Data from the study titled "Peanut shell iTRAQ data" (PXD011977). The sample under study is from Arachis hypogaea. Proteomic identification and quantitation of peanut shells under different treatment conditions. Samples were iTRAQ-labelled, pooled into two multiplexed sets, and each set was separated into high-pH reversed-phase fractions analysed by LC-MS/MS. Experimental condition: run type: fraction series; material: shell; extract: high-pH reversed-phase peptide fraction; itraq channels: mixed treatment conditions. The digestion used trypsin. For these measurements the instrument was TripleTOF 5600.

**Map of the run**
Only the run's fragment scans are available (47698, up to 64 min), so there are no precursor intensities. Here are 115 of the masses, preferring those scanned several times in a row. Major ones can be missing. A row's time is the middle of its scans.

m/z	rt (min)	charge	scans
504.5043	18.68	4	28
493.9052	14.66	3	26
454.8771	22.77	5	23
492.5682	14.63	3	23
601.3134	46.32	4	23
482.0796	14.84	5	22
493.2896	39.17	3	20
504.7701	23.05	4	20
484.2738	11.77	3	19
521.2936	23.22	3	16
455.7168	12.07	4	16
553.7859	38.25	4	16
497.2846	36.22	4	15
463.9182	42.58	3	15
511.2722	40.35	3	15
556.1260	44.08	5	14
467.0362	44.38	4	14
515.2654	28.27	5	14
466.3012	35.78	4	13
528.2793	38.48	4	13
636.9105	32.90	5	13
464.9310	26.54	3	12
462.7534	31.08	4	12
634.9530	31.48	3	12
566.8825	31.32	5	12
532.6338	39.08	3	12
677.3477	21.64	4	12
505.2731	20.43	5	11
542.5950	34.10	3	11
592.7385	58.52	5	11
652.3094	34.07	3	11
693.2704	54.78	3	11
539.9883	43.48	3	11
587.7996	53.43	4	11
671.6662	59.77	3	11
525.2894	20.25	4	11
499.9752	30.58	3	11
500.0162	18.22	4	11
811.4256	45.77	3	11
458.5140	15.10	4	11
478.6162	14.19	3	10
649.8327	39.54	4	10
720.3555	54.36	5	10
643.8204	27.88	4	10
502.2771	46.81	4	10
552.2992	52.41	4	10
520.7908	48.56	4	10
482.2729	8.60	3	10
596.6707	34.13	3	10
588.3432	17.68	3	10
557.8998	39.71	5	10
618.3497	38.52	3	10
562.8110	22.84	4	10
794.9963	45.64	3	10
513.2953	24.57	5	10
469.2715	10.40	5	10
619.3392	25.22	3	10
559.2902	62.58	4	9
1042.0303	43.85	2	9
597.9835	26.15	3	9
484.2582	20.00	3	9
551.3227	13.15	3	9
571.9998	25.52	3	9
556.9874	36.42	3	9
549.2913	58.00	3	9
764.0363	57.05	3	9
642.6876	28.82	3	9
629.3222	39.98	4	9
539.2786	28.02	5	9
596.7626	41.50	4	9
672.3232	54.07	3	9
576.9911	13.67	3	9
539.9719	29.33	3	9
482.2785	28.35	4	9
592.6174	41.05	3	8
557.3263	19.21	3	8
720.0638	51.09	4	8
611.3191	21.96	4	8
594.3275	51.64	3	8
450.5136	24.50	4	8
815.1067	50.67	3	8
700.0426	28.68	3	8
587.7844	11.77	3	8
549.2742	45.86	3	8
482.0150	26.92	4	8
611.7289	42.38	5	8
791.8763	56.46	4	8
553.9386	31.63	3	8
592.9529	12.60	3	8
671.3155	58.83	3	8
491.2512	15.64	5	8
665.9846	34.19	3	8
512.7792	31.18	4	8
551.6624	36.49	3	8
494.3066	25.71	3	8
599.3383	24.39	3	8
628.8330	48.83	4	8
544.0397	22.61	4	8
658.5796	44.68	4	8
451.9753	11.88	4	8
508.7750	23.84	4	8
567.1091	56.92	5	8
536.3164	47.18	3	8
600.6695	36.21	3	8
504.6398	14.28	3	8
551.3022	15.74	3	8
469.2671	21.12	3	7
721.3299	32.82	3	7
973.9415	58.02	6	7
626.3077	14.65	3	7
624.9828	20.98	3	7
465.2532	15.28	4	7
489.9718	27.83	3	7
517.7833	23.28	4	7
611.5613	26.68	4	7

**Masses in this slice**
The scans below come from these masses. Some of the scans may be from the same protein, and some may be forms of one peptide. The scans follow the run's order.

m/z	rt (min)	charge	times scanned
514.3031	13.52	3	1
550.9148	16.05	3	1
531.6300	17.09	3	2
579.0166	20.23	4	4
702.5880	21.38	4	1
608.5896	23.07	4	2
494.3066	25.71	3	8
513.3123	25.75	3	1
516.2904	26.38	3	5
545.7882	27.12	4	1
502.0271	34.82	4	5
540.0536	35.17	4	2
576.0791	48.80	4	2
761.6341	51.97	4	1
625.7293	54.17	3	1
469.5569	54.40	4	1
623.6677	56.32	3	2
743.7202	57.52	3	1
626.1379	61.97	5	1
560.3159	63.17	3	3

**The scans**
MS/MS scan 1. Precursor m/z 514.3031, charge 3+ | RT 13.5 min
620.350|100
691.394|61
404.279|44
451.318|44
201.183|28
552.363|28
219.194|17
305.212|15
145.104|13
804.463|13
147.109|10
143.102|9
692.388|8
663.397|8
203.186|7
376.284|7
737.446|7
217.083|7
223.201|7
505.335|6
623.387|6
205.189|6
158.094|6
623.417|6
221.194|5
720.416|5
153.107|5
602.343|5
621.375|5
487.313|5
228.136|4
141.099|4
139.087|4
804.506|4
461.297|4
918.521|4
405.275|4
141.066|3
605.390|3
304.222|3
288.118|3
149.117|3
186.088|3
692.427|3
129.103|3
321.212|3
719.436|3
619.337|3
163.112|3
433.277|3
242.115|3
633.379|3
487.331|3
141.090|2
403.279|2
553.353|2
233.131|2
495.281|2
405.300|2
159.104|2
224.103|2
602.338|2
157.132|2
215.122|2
Likeliest peptide: (itraq8)-VTDALNATK(itraq8), probability 0.99
Source protein: Chaperonin CPN60-2 (Ahy_B09g098392, A0A444XRR7)
Peak annotations:
  451.318 y1
  552.363 y2
  623.417 y3
  737.446 y4
  461.297 y6++
  404.279 b1
  505.335 b2
  620.350 b3
  691.394 b4
  804.463 b5
  918.521 b6
  605.390 y3-H2O
  719.436 y4-H2O
  720.416 y4-NH3
  487.313 b2-H2O
  602.343 b3-H2O
  376.284 a1
  663.397 a4
  158.094 int(NA-CO)
  186.088 int(NA)
  217.083 int(TD)
  228.136 int(LN)
  288.118 int(TDA)
  305.212 intact tag
  405.275 b1 isotope
  692.388 b4 isotope

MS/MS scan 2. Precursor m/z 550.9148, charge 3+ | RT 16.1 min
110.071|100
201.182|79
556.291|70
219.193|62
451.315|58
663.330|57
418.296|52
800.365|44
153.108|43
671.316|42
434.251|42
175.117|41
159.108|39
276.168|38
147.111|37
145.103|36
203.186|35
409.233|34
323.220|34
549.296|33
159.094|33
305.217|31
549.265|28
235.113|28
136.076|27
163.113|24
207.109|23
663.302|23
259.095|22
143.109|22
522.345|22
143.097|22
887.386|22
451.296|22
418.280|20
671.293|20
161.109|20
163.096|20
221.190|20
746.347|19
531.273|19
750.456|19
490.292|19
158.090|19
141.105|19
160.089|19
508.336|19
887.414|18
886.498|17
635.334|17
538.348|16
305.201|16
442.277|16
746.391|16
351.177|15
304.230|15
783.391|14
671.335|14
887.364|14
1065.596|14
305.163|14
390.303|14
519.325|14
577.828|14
Likeliest peptide: (itraq8)-EDNTSEDFSFR, probability 0.99
Source protein: Protein DCL (Ahy_A02g009393, A0A445EGY8)
Peak annotations:
  175.117 y1
  409.233 y3
  556.291 y4
  671.316 y5
  800.365 y6
  887.386 y7
  434.251 b1
  549.296 b2
  663.330 b3
  158.090 y1-NH3
  305.163 y2-NH3
  531.273 b2-H2O
  746.347 b4-H2O
  635.334 a3
  305.217 intact tag

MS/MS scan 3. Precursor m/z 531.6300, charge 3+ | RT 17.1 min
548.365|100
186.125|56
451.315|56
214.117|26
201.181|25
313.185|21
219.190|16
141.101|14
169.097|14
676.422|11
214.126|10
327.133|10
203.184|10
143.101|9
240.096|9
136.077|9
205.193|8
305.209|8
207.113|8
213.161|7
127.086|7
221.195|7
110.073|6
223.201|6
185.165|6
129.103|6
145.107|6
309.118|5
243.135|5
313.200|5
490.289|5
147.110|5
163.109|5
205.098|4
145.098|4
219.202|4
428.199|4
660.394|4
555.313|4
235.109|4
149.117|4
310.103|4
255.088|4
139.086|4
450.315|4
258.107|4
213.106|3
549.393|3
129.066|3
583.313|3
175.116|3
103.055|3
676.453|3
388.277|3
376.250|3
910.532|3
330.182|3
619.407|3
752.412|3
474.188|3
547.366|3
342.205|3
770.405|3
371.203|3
Likeliest peptide: NVVIEQSFGAPK(itraq8), probability 0.99
Source protein: Chaperonin CPN60-2 (Ahy_B09g098392, A0A444XRR7)
Peak annotations:
  451.315 y1
  548.365 y2
  619.407 y3
  676.422 y4
  910.532 y6
  214.117 b2
  313.185 b3
  555.313 b5
  770.405 b7
  186.125 a2
  129.066 int(GA)
  141.101 int(AP-CO)
  169.097 int(AP)
  185.165 int(VI-CO)
  205.098 int(FG)
  207.113 int(SF-CO)
  213.161 int(VI)
  235.109 int(SF)
  240.096 int(EQ-H2O)
  243.135 int(IE)
  258.107 int(EQ)
  342.205 int(VIE)
  305.209 intact tag

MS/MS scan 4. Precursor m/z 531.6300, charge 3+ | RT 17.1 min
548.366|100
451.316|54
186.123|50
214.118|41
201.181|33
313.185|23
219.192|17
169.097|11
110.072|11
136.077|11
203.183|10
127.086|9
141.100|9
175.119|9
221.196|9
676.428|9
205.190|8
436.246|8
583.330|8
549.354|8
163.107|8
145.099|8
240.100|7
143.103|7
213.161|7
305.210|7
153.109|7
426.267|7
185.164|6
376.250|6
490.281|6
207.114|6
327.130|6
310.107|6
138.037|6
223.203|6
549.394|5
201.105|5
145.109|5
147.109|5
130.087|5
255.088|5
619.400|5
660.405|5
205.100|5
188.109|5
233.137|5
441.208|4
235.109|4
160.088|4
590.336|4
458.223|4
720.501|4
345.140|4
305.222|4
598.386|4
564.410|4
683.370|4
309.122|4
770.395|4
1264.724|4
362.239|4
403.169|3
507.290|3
The same precursor as scan 3 and at about the same time. The peaks in common include scan 3's b2, b3, b7, y1, y2, y3 and y4.
Likeliest peptide: NVVIEQSFGAPK(itraq8), probability 0.99
Source protein: Chaperonin CPN60-2 (Ahy_B09g098392, A0A444XRR7)
Peak annotations:
  451.316 y1
  548.366 y2
  619.400 y3
  676.428 y4
  214.118 b2
  313.185 b3
  426.267 b4
  683.370 b6
  770.395 b7
  186.123 a2
  141.100 int(AP-CO)
  169.097 int(AP)
  185.164 int(VI-CO)
  205.100 int(FG)
  207.114 int(SF-CO)
  213.161 int(VI)
  235.109 int(SF)
  327.130 int(EQS-H2O)
  345.140 int(EQS)
  458.223 int(IEQS)
  305.210 intact tag

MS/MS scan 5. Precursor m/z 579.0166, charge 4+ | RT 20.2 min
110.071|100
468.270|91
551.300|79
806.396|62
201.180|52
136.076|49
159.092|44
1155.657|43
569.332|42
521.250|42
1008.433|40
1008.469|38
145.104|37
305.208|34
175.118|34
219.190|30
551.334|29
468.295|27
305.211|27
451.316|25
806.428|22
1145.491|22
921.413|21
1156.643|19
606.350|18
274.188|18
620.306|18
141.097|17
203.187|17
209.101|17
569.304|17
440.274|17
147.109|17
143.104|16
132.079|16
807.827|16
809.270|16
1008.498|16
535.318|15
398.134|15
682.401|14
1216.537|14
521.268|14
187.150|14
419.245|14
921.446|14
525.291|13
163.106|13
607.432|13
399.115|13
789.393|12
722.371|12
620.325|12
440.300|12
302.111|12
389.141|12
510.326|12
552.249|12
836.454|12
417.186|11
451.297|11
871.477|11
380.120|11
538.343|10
Likeliest peptide: (itraq8)-YTIQDGDAHSDWVSC(cam)VR, probability 0.99
Source protein: Uncharacterized protein (Ahy_B05g075272, A0A444Z0X7)
Peak annotations:
  175.118 y1
  274.188 y2
  521.250 y4
  620.325 y5
  806.396 y6
  921.413 y7
  1008.469 y8
  1145.491 y9
  1216.537 y10
  468.270 b1
  569.332 b2
  682.401 b3
  417.186 y3-NH3
  209.101 y3-NH3++
  789.393 y6-NH3
  807.827 y14-NH3++
  551.300 b2-H2O
  440.274 a1
  302.111 int(DW)
  389.141 int(SDW)
  110.071 Imm-H
  136.076 Imm-Y
  159.092 Imm-W
  305.211 intact tag

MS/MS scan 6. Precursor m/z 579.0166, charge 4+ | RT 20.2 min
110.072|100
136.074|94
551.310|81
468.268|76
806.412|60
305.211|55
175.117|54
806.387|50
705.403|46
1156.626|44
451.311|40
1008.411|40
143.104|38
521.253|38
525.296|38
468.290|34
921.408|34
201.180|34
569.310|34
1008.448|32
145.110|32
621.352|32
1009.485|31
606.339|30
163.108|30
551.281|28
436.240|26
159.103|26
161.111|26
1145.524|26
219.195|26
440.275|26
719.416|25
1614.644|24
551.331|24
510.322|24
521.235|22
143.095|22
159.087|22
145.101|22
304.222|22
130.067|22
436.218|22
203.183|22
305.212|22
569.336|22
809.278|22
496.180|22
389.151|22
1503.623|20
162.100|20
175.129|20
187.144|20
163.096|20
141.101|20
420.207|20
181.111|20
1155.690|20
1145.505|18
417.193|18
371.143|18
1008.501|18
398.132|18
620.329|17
The same precursor as scan 5 and at about the same time. Recurring here: scan 5's b1, b2, y1, y4, y5, y6, y7 and y8.
Likeliest peptide: (itraq8)-YTIQDGDAHSDWVSC(cam)VR, probability 0.99
Source protein: Uncharacterized protein (Ahy_B05g075272, A0A444Z0X7)
Peak annotations:
  175.117 y1
  521.253 y4
  620.329 y5
  806.387 y6
  921.408 y7
  1008.448 y8
  1145.524 y9
  1503.623 y13
  468.268 b1
  569.336 b2
  417.193 y3-NH3
  1614.644 y14-NH3
  551.310 b2-H2O
  440.275 a1
  110.072 Imm-H
  136.074 Imm-Y
  305.211 intact tag

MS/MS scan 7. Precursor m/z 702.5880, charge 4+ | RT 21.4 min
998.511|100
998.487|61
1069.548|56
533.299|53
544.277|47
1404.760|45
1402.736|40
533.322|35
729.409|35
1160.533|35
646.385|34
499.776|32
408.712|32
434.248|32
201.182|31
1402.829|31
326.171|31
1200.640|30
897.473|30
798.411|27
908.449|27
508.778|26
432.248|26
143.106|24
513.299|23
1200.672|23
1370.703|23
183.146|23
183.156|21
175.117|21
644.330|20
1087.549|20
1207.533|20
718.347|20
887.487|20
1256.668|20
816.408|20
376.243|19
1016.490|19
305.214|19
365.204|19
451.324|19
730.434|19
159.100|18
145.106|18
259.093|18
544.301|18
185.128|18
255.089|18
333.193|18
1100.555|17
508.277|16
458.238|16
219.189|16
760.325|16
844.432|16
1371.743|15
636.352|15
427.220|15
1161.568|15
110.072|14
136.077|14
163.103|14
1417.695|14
Likeliest peptide: (itraq8)-AHTDSVTAIATPIDNSDM(ox)IVTASR selected as M+1, probability 0.45; else (itraq8)-AHTDSVTAIATPIDN(deam)SDM(ox)IVTASR, probability 0.35
Source protein: Uncharacterized protein (Ahy_B05g075272, A0A444Z0X7), if the peptide is right
Peak annotations, assuming the first:
  175.117 y1
  333.193 y3
  434.248 y4
  533.299 y5
  646.385 y6
  908.449 y8
  376.243 b1
  513.299 b2
  729.409 b4
  365.204 b4++
  816.408 b5
  408.712 b5++
  458.238 b6++
  1016.490 b7
  508.778 b7++
  1087.549 b8
  544.277 b8++
  1200.640 b9
  636.352 b10++
  1160.533 y11-CH4SO
  1207.533 y11-NH3
  1417.695 y13-NH3
  798.411 b5-H2O
  897.473 b6-H2O
  998.511 b7-H2O
  499.776 b7-H2O++
  1069.548 b8-H2O
  998.487 b17-H2O++
  185.128 int(AI)
  326.171 int(PID)
  427.220 int(TPID)
  110.072 Imm-H
  305.214 intact tag

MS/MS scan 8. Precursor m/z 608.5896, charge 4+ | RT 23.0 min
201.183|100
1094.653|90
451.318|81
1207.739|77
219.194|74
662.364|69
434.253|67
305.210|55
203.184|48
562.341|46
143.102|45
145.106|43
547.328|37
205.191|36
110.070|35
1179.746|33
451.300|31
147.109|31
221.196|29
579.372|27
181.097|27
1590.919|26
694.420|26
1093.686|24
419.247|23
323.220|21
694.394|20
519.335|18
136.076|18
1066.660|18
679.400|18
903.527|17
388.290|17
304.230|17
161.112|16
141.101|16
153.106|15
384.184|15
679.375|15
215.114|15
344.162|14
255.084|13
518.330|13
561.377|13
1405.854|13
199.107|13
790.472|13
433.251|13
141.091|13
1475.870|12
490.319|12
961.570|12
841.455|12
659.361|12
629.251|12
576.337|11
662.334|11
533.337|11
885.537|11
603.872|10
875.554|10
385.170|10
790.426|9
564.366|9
Likeliest peptide: (itraq8)-ELDK(itraq8)LPTANFDQK(itraq8), probability 0.99
Source protein: Chaperonin CPN60-2 (Ahy_B09g098392, A0A444XRR7)
Peak annotations:
  451.318 y1
  579.372 y2
  694.394 y3
  841.455 y4
  885.537 y10++
  434.253 b1
  547.328 b2
  662.364 b3
  1094.653 b4
  1207.739 b5
  1405.854 b7
  1590.919 b9
  562.341 y2-NH3
  694.420 b7-H2O++
  519.335 a2
  1066.660 a4
  1179.746 a5
  384.184 int(PTAN)
  305.210 intact tag

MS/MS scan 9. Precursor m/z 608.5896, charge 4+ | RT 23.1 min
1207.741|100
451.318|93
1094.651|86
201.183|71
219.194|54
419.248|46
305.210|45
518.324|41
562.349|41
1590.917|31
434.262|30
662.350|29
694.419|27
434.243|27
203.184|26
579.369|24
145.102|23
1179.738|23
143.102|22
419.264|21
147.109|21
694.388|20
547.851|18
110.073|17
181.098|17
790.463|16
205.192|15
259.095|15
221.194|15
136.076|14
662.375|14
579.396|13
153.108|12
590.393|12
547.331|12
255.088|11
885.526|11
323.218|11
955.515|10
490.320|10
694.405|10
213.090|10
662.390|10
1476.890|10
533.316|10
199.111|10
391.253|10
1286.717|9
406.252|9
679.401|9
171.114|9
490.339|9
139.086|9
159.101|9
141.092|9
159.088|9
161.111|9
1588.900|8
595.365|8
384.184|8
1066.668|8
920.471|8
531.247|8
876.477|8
The same precursor as scan 8 and at about the same time. Shared peaks include scan 8's b3, b4, b5, b9, y1, y2, y3 and y10++.
Likeliest peptide: (itraq8)-ELDK(itraq8)LPTANFDQK(itraq8), probability 0.99
Source protein: Chaperonin CPN60-2 (Ahy_B09g098392, A0A444XRR7)
Peak annotations:
  451.318 y1
  579.369 y2
  694.405 y3
  955.515 y5
  885.526 y10++
  434.262 b1
  547.331 b2
  662.375 b3
  1094.651 b4
  547.851 b4++
  1207.741 b5
  1476.890 b8
  1590.917 b9
  562.349 y2-NH3
  595.365 b5-H2O++
  694.419 b7-H2O++
  406.252 a1
  1066.668 a4
  384.184 int(PTAN)
  305.210 intact tag

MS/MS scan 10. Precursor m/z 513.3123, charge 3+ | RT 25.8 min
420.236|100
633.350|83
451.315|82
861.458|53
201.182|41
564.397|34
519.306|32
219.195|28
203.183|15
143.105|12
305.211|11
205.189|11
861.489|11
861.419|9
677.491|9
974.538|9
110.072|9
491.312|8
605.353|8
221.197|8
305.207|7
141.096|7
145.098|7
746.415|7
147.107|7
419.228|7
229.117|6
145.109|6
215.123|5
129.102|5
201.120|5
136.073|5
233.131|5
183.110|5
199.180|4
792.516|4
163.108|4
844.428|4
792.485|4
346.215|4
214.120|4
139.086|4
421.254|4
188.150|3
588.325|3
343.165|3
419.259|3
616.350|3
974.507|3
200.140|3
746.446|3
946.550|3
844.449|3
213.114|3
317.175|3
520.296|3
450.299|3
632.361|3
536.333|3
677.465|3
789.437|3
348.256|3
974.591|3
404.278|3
Likeliest peptide: (itraq8)-DVNLDLIK(itraq8), probability 0.99
Source protein: T-complex protein 1 subunit epsilon (Ahy_B10g101769, A0A444X0C6)
Peak annotations:
  451.315 y1
  564.397 y2
  677.491 y3
  792.516 y4
  420.236 b1
  519.306 b2
  633.350 b3
  746.446 b4
  861.458 b5
  974.538 b6
  844.428 b5-NH3
  491.312 a2
  605.353 a3
  946.550 a6
  201.120 int(LD-CO)
  214.120 int(VN)
  229.117 int(LD)
  343.165 int(NLD)
  305.211 intact tag

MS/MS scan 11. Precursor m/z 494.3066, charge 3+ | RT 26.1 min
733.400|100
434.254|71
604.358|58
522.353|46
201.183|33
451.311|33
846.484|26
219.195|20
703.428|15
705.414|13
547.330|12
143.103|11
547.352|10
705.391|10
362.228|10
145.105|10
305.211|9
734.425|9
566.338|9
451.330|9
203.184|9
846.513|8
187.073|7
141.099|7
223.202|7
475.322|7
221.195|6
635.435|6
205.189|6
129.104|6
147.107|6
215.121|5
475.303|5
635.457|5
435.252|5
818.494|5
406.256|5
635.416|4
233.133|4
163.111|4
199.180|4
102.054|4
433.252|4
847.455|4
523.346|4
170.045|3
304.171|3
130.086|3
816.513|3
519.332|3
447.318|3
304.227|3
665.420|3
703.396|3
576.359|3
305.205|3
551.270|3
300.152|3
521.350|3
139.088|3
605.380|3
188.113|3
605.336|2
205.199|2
Likeliest peptide: (itraq8)-EIGELIAK(itraq8), probability 0.99
Source protein: Chaperonin CPN60-2 (Ahy_B09g098392, A0A444XRR7)
Peak annotations:
  451.311 y1
  522.353 y2
  635.435 y3
  434.254 b1
  604.358 b3
  733.400 b4
  846.484 b5
  406.256 a1
  576.359 a3
  705.414 a4
  818.494 a5
  187.073 int(GE)
  300.152 int(IGE)
  102.054 Imm-E
  305.211 intact tag
  435.252 b1 isotope

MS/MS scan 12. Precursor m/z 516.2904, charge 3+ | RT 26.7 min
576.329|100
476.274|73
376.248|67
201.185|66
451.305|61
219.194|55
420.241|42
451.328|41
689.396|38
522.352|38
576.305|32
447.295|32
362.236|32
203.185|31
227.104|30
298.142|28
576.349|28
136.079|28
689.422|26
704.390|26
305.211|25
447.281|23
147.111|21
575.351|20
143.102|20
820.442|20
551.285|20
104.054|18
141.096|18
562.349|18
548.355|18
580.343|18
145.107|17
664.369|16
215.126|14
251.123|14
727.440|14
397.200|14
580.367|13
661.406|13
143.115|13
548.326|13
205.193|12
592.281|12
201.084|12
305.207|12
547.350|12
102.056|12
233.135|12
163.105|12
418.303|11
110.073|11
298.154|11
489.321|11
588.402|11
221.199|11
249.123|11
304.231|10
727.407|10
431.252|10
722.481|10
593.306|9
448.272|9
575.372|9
Likeliest peptide: (itraq8)-AAELMFEK(itraq8), probability 0.99
Source protein: Actin-related protein 4 (Ahy_B09g095325, A0A444XDK0)
Peak annotations:
  451.328 y1
  580.367 y2
  727.440 y3
  376.248 b1
  447.281 b2
  576.329 b3
  689.422 b4
  820.442 b5
  562.349 y2-H2O
  548.326 a3
  102.056 Imm-E
  104.054 Imm-M
  305.211 intact tag

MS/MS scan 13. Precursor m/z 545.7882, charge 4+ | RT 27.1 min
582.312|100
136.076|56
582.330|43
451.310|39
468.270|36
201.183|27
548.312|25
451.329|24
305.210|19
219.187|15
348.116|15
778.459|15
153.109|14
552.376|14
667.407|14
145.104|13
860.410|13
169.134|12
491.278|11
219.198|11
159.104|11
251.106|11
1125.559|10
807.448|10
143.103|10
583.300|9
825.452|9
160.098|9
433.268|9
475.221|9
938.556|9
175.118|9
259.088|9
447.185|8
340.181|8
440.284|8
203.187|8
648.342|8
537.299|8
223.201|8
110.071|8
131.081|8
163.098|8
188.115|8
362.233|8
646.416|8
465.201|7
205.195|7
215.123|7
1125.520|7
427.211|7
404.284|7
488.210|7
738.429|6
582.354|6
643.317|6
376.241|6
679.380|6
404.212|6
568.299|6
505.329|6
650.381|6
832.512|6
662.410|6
Likeliest peptide: (itraq8)-YNPVYDSVISADTK(itraq8), probability 0.99
Source protein: peptidylprolyl isomerase (Ahy_A01g004005, A0A445EUW6)
Peak annotations:
  451.310 y1
  552.376 y2
  667.407 y3
  738.429 y4
  825.452 y5
  938.556 y6
  468.270 b1
  582.312 b2
  679.380 b3
  778.459 b4
  650.381 y3-NH3
  807.448 y5-H2O
  1125.559 b7-H2O
  440.284 a1
  465.201 int(VYDS)
  475.221 int(PVYD)
  136.076 Imm-Y
  305.210 intact tag

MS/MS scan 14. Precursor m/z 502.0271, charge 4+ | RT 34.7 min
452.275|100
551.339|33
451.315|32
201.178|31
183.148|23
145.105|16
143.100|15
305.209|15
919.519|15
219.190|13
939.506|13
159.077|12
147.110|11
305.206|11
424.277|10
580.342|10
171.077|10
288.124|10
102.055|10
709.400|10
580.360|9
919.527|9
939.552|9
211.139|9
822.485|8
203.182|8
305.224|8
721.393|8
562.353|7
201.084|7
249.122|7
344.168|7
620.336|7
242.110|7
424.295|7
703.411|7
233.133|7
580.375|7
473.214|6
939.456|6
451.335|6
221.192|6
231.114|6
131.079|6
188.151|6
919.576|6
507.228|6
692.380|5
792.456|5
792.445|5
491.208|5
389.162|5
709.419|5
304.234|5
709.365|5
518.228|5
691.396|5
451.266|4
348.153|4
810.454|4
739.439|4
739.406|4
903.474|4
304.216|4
Likeliest peptide: (itraq8)-FVTSAEFPLEEK(itraq8), probability 0.99
Source protein: a variant or close relative of Serine hydroxymethyltransferase (Ahy_B04g072808, A0A444ZP19)
Peak annotations:
  451.315 y1
  580.360 y2
  709.400 y3
  822.485 y4
  919.527 y5
  452.275 b1
  551.339 b2
  739.439 b4
  810.454 b5
  939.506 b6
  562.353 y2-H2O
  691.396 y3-H2O
  692.380 y3-NH3
  451.266 y5-H2O++
  721.393 b4-H2O
  792.456 b5-H2O
  424.277 a1
  348.153 int(AEF)
  389.162 int(TSAE)
  102.055 Imm-E
  305.209 intact tag

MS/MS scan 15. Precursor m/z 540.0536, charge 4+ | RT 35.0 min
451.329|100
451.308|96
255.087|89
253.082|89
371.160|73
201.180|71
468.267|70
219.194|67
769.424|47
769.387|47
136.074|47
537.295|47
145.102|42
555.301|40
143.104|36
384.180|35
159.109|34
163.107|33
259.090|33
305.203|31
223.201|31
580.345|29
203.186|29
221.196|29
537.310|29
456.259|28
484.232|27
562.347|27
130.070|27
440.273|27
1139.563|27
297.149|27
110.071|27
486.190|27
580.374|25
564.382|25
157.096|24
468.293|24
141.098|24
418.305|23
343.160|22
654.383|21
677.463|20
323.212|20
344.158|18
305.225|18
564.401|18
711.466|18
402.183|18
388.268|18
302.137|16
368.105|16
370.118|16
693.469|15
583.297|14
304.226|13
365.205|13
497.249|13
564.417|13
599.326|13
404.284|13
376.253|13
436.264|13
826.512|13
Likeliest peptide: (itraq8)-YSVDPSGEILVLEK(itraq8), probability 0.99
Source protein: Uncharacterized protein (Ahy_A10g046936, A0A445B100)
Peak annotations:
  451.308 y1
  580.374 y2
  693.469 y3
  468.267 b1
  555.301 b2
  654.383 b3
  769.387 b4
  1139.563 b8
  562.347 y2-H2O
  537.295 b2-H2O
  440.273 a1
  302.137 int(SVD)
  371.160 int(PSGE)
  484.232 int(PSGEI)
  136.074 Imm-Y

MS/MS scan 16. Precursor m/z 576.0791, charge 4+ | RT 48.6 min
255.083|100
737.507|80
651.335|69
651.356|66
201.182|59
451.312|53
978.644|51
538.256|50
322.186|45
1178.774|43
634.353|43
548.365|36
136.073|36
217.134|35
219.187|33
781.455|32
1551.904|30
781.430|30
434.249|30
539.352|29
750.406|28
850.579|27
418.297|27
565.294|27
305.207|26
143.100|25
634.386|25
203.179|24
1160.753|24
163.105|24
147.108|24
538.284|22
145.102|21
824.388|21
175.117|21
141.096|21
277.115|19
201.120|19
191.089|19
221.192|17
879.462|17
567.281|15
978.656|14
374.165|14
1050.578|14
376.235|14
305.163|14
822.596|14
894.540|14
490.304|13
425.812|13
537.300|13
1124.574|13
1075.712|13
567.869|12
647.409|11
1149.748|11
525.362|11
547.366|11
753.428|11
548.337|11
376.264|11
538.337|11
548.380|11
Likeliest peptide: (itraq8)-K(itraq8)IQVTPFEVLSEFR, probability 0.99
Source protein: PWWP domain-containing protein (Ahy_A05g023441, A0A445D3X3)
Peak annotations:
  175.117 y1
  322.186 y2
  538.256 y4
  651.356 y5
  750.406 y6
  879.462 y7
  737.507 b1
  850.579 b2
  425.812 b2++
  978.656 b3
  539.352 b4++
  1178.774 b5
  1551.904 b8
  305.163 y2-NH3
  1160.753 b5-H2O
  822.596 a2
  374.165 int(PFE)
  305.207 intact tag

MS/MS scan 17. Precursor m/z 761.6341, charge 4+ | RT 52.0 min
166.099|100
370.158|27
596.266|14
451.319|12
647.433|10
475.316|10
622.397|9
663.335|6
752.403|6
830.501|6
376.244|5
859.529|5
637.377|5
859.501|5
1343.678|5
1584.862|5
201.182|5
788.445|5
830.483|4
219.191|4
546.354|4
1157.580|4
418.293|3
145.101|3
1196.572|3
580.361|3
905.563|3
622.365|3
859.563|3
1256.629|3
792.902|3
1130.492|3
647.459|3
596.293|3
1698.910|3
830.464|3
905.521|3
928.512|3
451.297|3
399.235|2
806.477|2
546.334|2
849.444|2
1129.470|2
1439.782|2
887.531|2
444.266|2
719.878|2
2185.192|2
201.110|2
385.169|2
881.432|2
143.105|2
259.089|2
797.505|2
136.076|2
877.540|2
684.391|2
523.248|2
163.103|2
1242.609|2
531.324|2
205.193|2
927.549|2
Likeliest peptide: (itraq8)-AVFPSVVGAIDQMDIDEAEN(deam)GEK(itraq8), probability 0.99
Source protein: Actin-related protein 4 (Ahy_B09g095325, A0A444XDK0)
Peak annotations:
  451.319 y1
  580.361 y2
  637.377 y3
  752.403 y4
  881.432 y5
  1196.572 y8
  376.244 b1
  475.316 b2
  622.397 b3
  806.477 b5
  905.521 b6
  788.445 b5-H2O
  887.531 b6-H2O
  877.540 a6

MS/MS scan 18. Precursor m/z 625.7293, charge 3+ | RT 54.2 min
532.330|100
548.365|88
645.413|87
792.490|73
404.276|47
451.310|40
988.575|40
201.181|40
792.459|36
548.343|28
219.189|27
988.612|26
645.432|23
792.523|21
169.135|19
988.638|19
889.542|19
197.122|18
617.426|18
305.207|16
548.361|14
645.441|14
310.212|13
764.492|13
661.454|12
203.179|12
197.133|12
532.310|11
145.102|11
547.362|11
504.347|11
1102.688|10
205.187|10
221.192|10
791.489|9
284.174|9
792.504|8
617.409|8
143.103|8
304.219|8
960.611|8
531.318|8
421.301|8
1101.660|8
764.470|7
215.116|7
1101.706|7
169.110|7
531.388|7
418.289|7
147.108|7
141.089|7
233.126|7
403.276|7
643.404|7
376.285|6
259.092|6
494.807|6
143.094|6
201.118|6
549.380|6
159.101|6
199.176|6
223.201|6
Likeliest peptide: (itraq8)-VQLFPVILLPK(itraq8), probability 0.99
Source protein: Adenosine kinase (Ahy_A02g005504, A0A445E7D6)
Peak annotations:
  451.310 y1
  548.365 y2
  661.454 y3
  404.276 b1
  532.330 b2
  645.432 b3
  792.490 b4
  889.542 b5
  988.612 b6
  1101.706 b7
  376.285 a1
  504.347 a2
  617.426 a3
  764.492 a4
  960.611 a6
  310.212 int(PVI)
  305.207 intact tag

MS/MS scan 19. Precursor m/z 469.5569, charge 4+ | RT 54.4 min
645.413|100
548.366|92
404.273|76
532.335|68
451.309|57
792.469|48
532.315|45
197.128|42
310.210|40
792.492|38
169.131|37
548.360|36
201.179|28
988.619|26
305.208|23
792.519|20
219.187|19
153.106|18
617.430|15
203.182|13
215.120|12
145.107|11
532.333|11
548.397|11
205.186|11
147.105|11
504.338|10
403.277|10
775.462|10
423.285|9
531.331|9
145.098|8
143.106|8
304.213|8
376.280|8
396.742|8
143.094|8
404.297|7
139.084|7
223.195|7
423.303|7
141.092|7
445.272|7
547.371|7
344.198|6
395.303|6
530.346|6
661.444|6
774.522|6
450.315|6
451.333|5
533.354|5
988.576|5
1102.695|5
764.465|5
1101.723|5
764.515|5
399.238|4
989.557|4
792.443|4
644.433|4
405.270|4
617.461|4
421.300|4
The same neutral mass as scan 18, at another charge and at about the same time. Shared peaks include scan 18's b1, b2, b4, b6, b7, y1, y2 and y3.
Likeliest peptide: (itraq8)-VQLFPVILLPK(itraq8), probability 0.99
Source protein: Adenosine kinase (Ahy_A02g005504, A0A445E7D6)
Peak annotations:
  451.309 y1
  548.366 y2
  661.444 y3
  774.522 y4
  404.273 b1
  532.335 b2
  645.413 b3
  792.492 b4
  988.619 b6
  1101.723 b7
  530.346 y2-H2O
  531.331 y2-NH3
  644.433 y3-NH3
  775.462 b4-NH3
  376.280 a1
  504.338 a2
  617.430 a3
  169.131 int(PV-CO)
  197.128 int(PV)
  310.210 int(PVI)
  344.198 int(FPV)
  423.285 int(PVIL)
  305.208 intact tag
  405.270 b1 isotope

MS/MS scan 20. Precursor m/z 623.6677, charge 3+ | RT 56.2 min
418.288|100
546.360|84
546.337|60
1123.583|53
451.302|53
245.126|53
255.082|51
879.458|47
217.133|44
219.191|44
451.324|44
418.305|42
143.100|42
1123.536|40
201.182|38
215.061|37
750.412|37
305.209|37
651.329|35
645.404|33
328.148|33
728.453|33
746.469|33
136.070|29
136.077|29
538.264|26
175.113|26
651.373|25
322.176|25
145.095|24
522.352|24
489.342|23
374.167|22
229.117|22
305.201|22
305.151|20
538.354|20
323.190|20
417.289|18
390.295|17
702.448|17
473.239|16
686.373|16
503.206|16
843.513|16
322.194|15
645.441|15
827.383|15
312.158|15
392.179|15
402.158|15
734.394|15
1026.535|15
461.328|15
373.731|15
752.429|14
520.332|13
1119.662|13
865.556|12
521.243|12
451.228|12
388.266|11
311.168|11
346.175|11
Relative to scan 16, the neutral mass is about 432.31 Da lighter. The peaks in common include that scan's y1, y2, y4, y6 and y7. Moved by the same mass: that scan's b3 to 546.360 (b2 here), b5 to 746.469 (b4 here).
Likeliest peptide: (itraq8)-IQVTPFEVLSEFR, probability 0.99
Source protein: PWWP domain-containing protein (Ahy_A05g023441, A0A445D3X3)
Peak annotations:
  175.113 y1
  322.194 y2
  451.228 y3
  538.264 y4
  651.329 y5
  750.412 y6
  879.458 y7
  1026.535 y8
  1123.583 y9
  418.305 b1
  546.360 b2
  645.441 b3
  746.469 b4
  843.513 b5
  1119.662 b7
  305.151 y2-NH3
  521.243 y4-NH3
  728.453 b4-H2O
  390.295 a1
  346.175 int(TPF)
  374.167 int(PFE)
  473.239 int(PFEV)
  305.209 intact tag

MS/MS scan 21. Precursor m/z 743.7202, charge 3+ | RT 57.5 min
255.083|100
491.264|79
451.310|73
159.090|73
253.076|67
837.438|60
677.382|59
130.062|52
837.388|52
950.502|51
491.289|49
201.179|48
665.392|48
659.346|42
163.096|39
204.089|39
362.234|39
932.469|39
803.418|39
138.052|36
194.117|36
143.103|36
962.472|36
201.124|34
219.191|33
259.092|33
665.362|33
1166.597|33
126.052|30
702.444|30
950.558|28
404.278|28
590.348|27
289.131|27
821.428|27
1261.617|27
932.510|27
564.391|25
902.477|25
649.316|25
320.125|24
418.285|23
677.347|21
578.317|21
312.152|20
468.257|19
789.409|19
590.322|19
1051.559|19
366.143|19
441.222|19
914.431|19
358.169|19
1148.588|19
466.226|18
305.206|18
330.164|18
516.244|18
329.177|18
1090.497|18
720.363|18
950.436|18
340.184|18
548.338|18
Likeliest peptide: (itraq8)-GEVSWSLDTLGDFVIMR, probability 0.99
Source protein: Glutamate--tRNA ligase, chloroplastic/mitochondrial (Ahy_B09g095484, A0A444XEB9)
Peak annotations:
  665.392 y5
  837.438 y7
  1051.559 y9
  1166.597 y10
  362.234 b1
  491.289 b2
  590.348 b3
  677.382 b4
  950.502 b6
  289.131 y2-NH3
  932.510 y8-H2O
  1148.588 y10-H2O
  932.469 b6-H2O
  1261.617 b9-H2O
  320.125 int(GDF)
  330.164 int(LDT)
  159.090 Imm-W

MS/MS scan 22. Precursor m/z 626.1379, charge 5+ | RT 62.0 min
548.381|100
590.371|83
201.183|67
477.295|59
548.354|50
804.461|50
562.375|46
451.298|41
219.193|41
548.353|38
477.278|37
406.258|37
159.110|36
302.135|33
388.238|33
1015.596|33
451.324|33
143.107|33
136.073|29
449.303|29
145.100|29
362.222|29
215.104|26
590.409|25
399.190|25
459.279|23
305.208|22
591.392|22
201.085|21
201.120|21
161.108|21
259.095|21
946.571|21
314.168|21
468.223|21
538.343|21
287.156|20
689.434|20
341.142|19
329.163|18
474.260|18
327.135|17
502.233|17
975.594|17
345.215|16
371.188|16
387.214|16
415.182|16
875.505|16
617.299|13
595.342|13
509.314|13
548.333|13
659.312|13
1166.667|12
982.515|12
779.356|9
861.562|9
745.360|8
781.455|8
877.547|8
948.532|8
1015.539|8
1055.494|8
Likeliest peptide: (itraq8)-TALVDAASVSSLMTTTEAVIAELPK(itraq8), probability 0.90
Source protein: a variant or close relative of Chaperonin CPN60-2 (Ahy_B09g098392, A0A444XRR7)
Peak annotations:
  451.324 y1
  548.381 y2
  861.562 y5
  406.258 b1
  477.295 b2
  590.371 b3
  689.434 b4
  804.461 b5
  875.505 b6
  946.571 b7
  459.279 b2-H2O
  1015.596 b8-H2O
  449.303 a2
  562.375 a3
  302.135 int(TEA)
  314.168 int(IAE)
  305.208 intact tag

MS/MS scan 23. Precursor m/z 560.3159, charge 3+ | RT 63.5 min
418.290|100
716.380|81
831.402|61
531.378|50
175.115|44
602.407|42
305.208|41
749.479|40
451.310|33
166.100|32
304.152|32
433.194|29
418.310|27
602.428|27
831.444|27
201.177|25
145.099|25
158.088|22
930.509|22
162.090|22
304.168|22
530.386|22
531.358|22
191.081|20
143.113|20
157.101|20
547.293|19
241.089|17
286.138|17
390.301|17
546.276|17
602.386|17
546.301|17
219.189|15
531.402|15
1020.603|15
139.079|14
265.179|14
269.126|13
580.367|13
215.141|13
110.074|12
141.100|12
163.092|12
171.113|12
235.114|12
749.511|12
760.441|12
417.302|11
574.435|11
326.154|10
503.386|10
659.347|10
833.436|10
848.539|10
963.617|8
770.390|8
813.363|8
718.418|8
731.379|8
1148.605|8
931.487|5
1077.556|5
Likeliest peptide: (itraq8)-LIAFVDGLIEER, probability 0.99
Source protein: Cytochrome P450 (Ahy_A02g006288, A0A445E9I3)
Peak annotations:
  175.115 y1
  304.168 y2
  433.194 y3
  546.276 y4
  659.347 y5
  716.380 y6
  831.402 y7
  930.509 y8
  1077.556 y9
  1148.605 y10
  418.290 b1
  531.378 b2
  602.428 b3
  749.479 b4
  848.539 b5
  963.617 b6
  1020.603 b7
  158.088 y1-NH3
  286.138 y2-H2O
  390.301 a1
  503.386 a2
  574.435 a3
  171.113 int(GL)
  305.208 intact tag

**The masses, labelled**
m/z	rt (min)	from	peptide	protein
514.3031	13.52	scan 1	(itraq8)-VTDALNATK(itraq8)	Chaperonin CPN60-2 (A0A444XRR7)
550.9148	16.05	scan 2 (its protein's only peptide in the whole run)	(itraq8)-EDNTSEDFSFR	Protein DCL (A0A445EGY8) (rests on one peptide)
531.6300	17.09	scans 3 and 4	NVVIEQSFGAPK(itraq8)	Chaperonin CPN60-2 (A0A444XRR7)
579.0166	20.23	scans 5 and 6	(itraq8)-YTIQDGDAHSDWVSC(cam)VR	Uncharacterized protein (A0A444Z0X7)
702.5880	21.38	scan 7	(itraq8)-AHTDSVTAIATPIDNSDM(ox)IVTASR selected as M+1 (only a guess)	Uncharacterized protein (A0A444Z0X7), if the peptide is right
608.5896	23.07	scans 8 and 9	(itraq8)-ELDK(itraq8)LPTANFDQK(itraq8)	Chaperonin CPN60-2 (A0A444XRR7)
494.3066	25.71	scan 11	(itraq8)-EIGELIAK(itraq8)	Chaperonin CPN60-2 (A0A444XRR7)
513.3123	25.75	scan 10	(itraq8)-DVNLDLIK(itraq8)	T-complex protein 1 subunit epsilon (A0A444X0C6)
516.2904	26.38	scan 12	(itraq8)-AAELMFEK(itraq8)	Actin-related protein 4 (A0A444XDK0)
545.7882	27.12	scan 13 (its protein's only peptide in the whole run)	(itraq8)-YNPVYDSVISADTK(itraq8)	peptidylprolyl isomerase (A0A445EUW6) (rests on one peptide)
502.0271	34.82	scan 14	(itraq8)-FVTSAEFPLEEK(itraq8)	a variant or close relative of Serine hydroxymethyltransferase (A0A444ZP19)
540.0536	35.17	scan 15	(itraq8)-YSVDPSGEILVLEK(itraq8)	Uncharacterized protein (A0A445B100)
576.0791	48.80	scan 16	(itraq8)-K(itraq8)IQVTPFEVLSEFR	PWWP domain-containing protein (A0A445D3X3)
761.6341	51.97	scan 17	(itraq8)-AVFPSVVGAIDQMDIDEAEN(deam)GEK(itraq8)	Actin-related protein 4 (A0A444XDK0)
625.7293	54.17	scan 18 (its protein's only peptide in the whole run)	(itraq8)-VQLFPVILLPK(itraq8)	Adenosine kinase (A0A445E7D6) (rests on one peptide)
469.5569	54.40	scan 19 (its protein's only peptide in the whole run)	(itraq8)-VQLFPVILLPK(itraq8)	Adenosine kinase (A0A445E7D6) (rests on one peptide)
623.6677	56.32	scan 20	(itraq8)-IQVTPFEVLSEFR	PWWP domain-containing protein (A0A445D3X3)
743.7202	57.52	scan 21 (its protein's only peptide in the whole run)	(itraq8)-GEVSWSLDTLGDFVIMR	Glutamate--tRNA ligase, chloroplastic/mitochondrial (A0A444XEB9) (rests on one peptide)
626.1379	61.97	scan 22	(itraq8)-TALVDAASVSSLMTTTEAVIAELPK(itraq8)	a variant or close relative of Chaperonin CPN60-2 (A0A444XRR7)
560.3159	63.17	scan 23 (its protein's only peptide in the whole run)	(itraq8)-LIAFVDGLIEER	Cytochrome P450 (A0A445E9I3) (rests on one peptide)

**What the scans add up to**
- Scans 1, 3, 4, 8, 9, 11 and 22: 5 peptides of Chaperonin CPN60-2 (Ahy_B09g098392, A0A444XRR7) or of its close relatives.
- Scans 12 and 17: 2 peptides of Actin-related protein 4 (Ahy_B09g095325, A0A444XDK0). These scans cover residues 31-53 and 141-148 of its 439 residues.
- Scans 16 and 20: 2 peptides of PWWP domain-containing protein (Ahy_A05g023441, A0A445D3X3). These scans cover residues 633-646 of its 889 residues.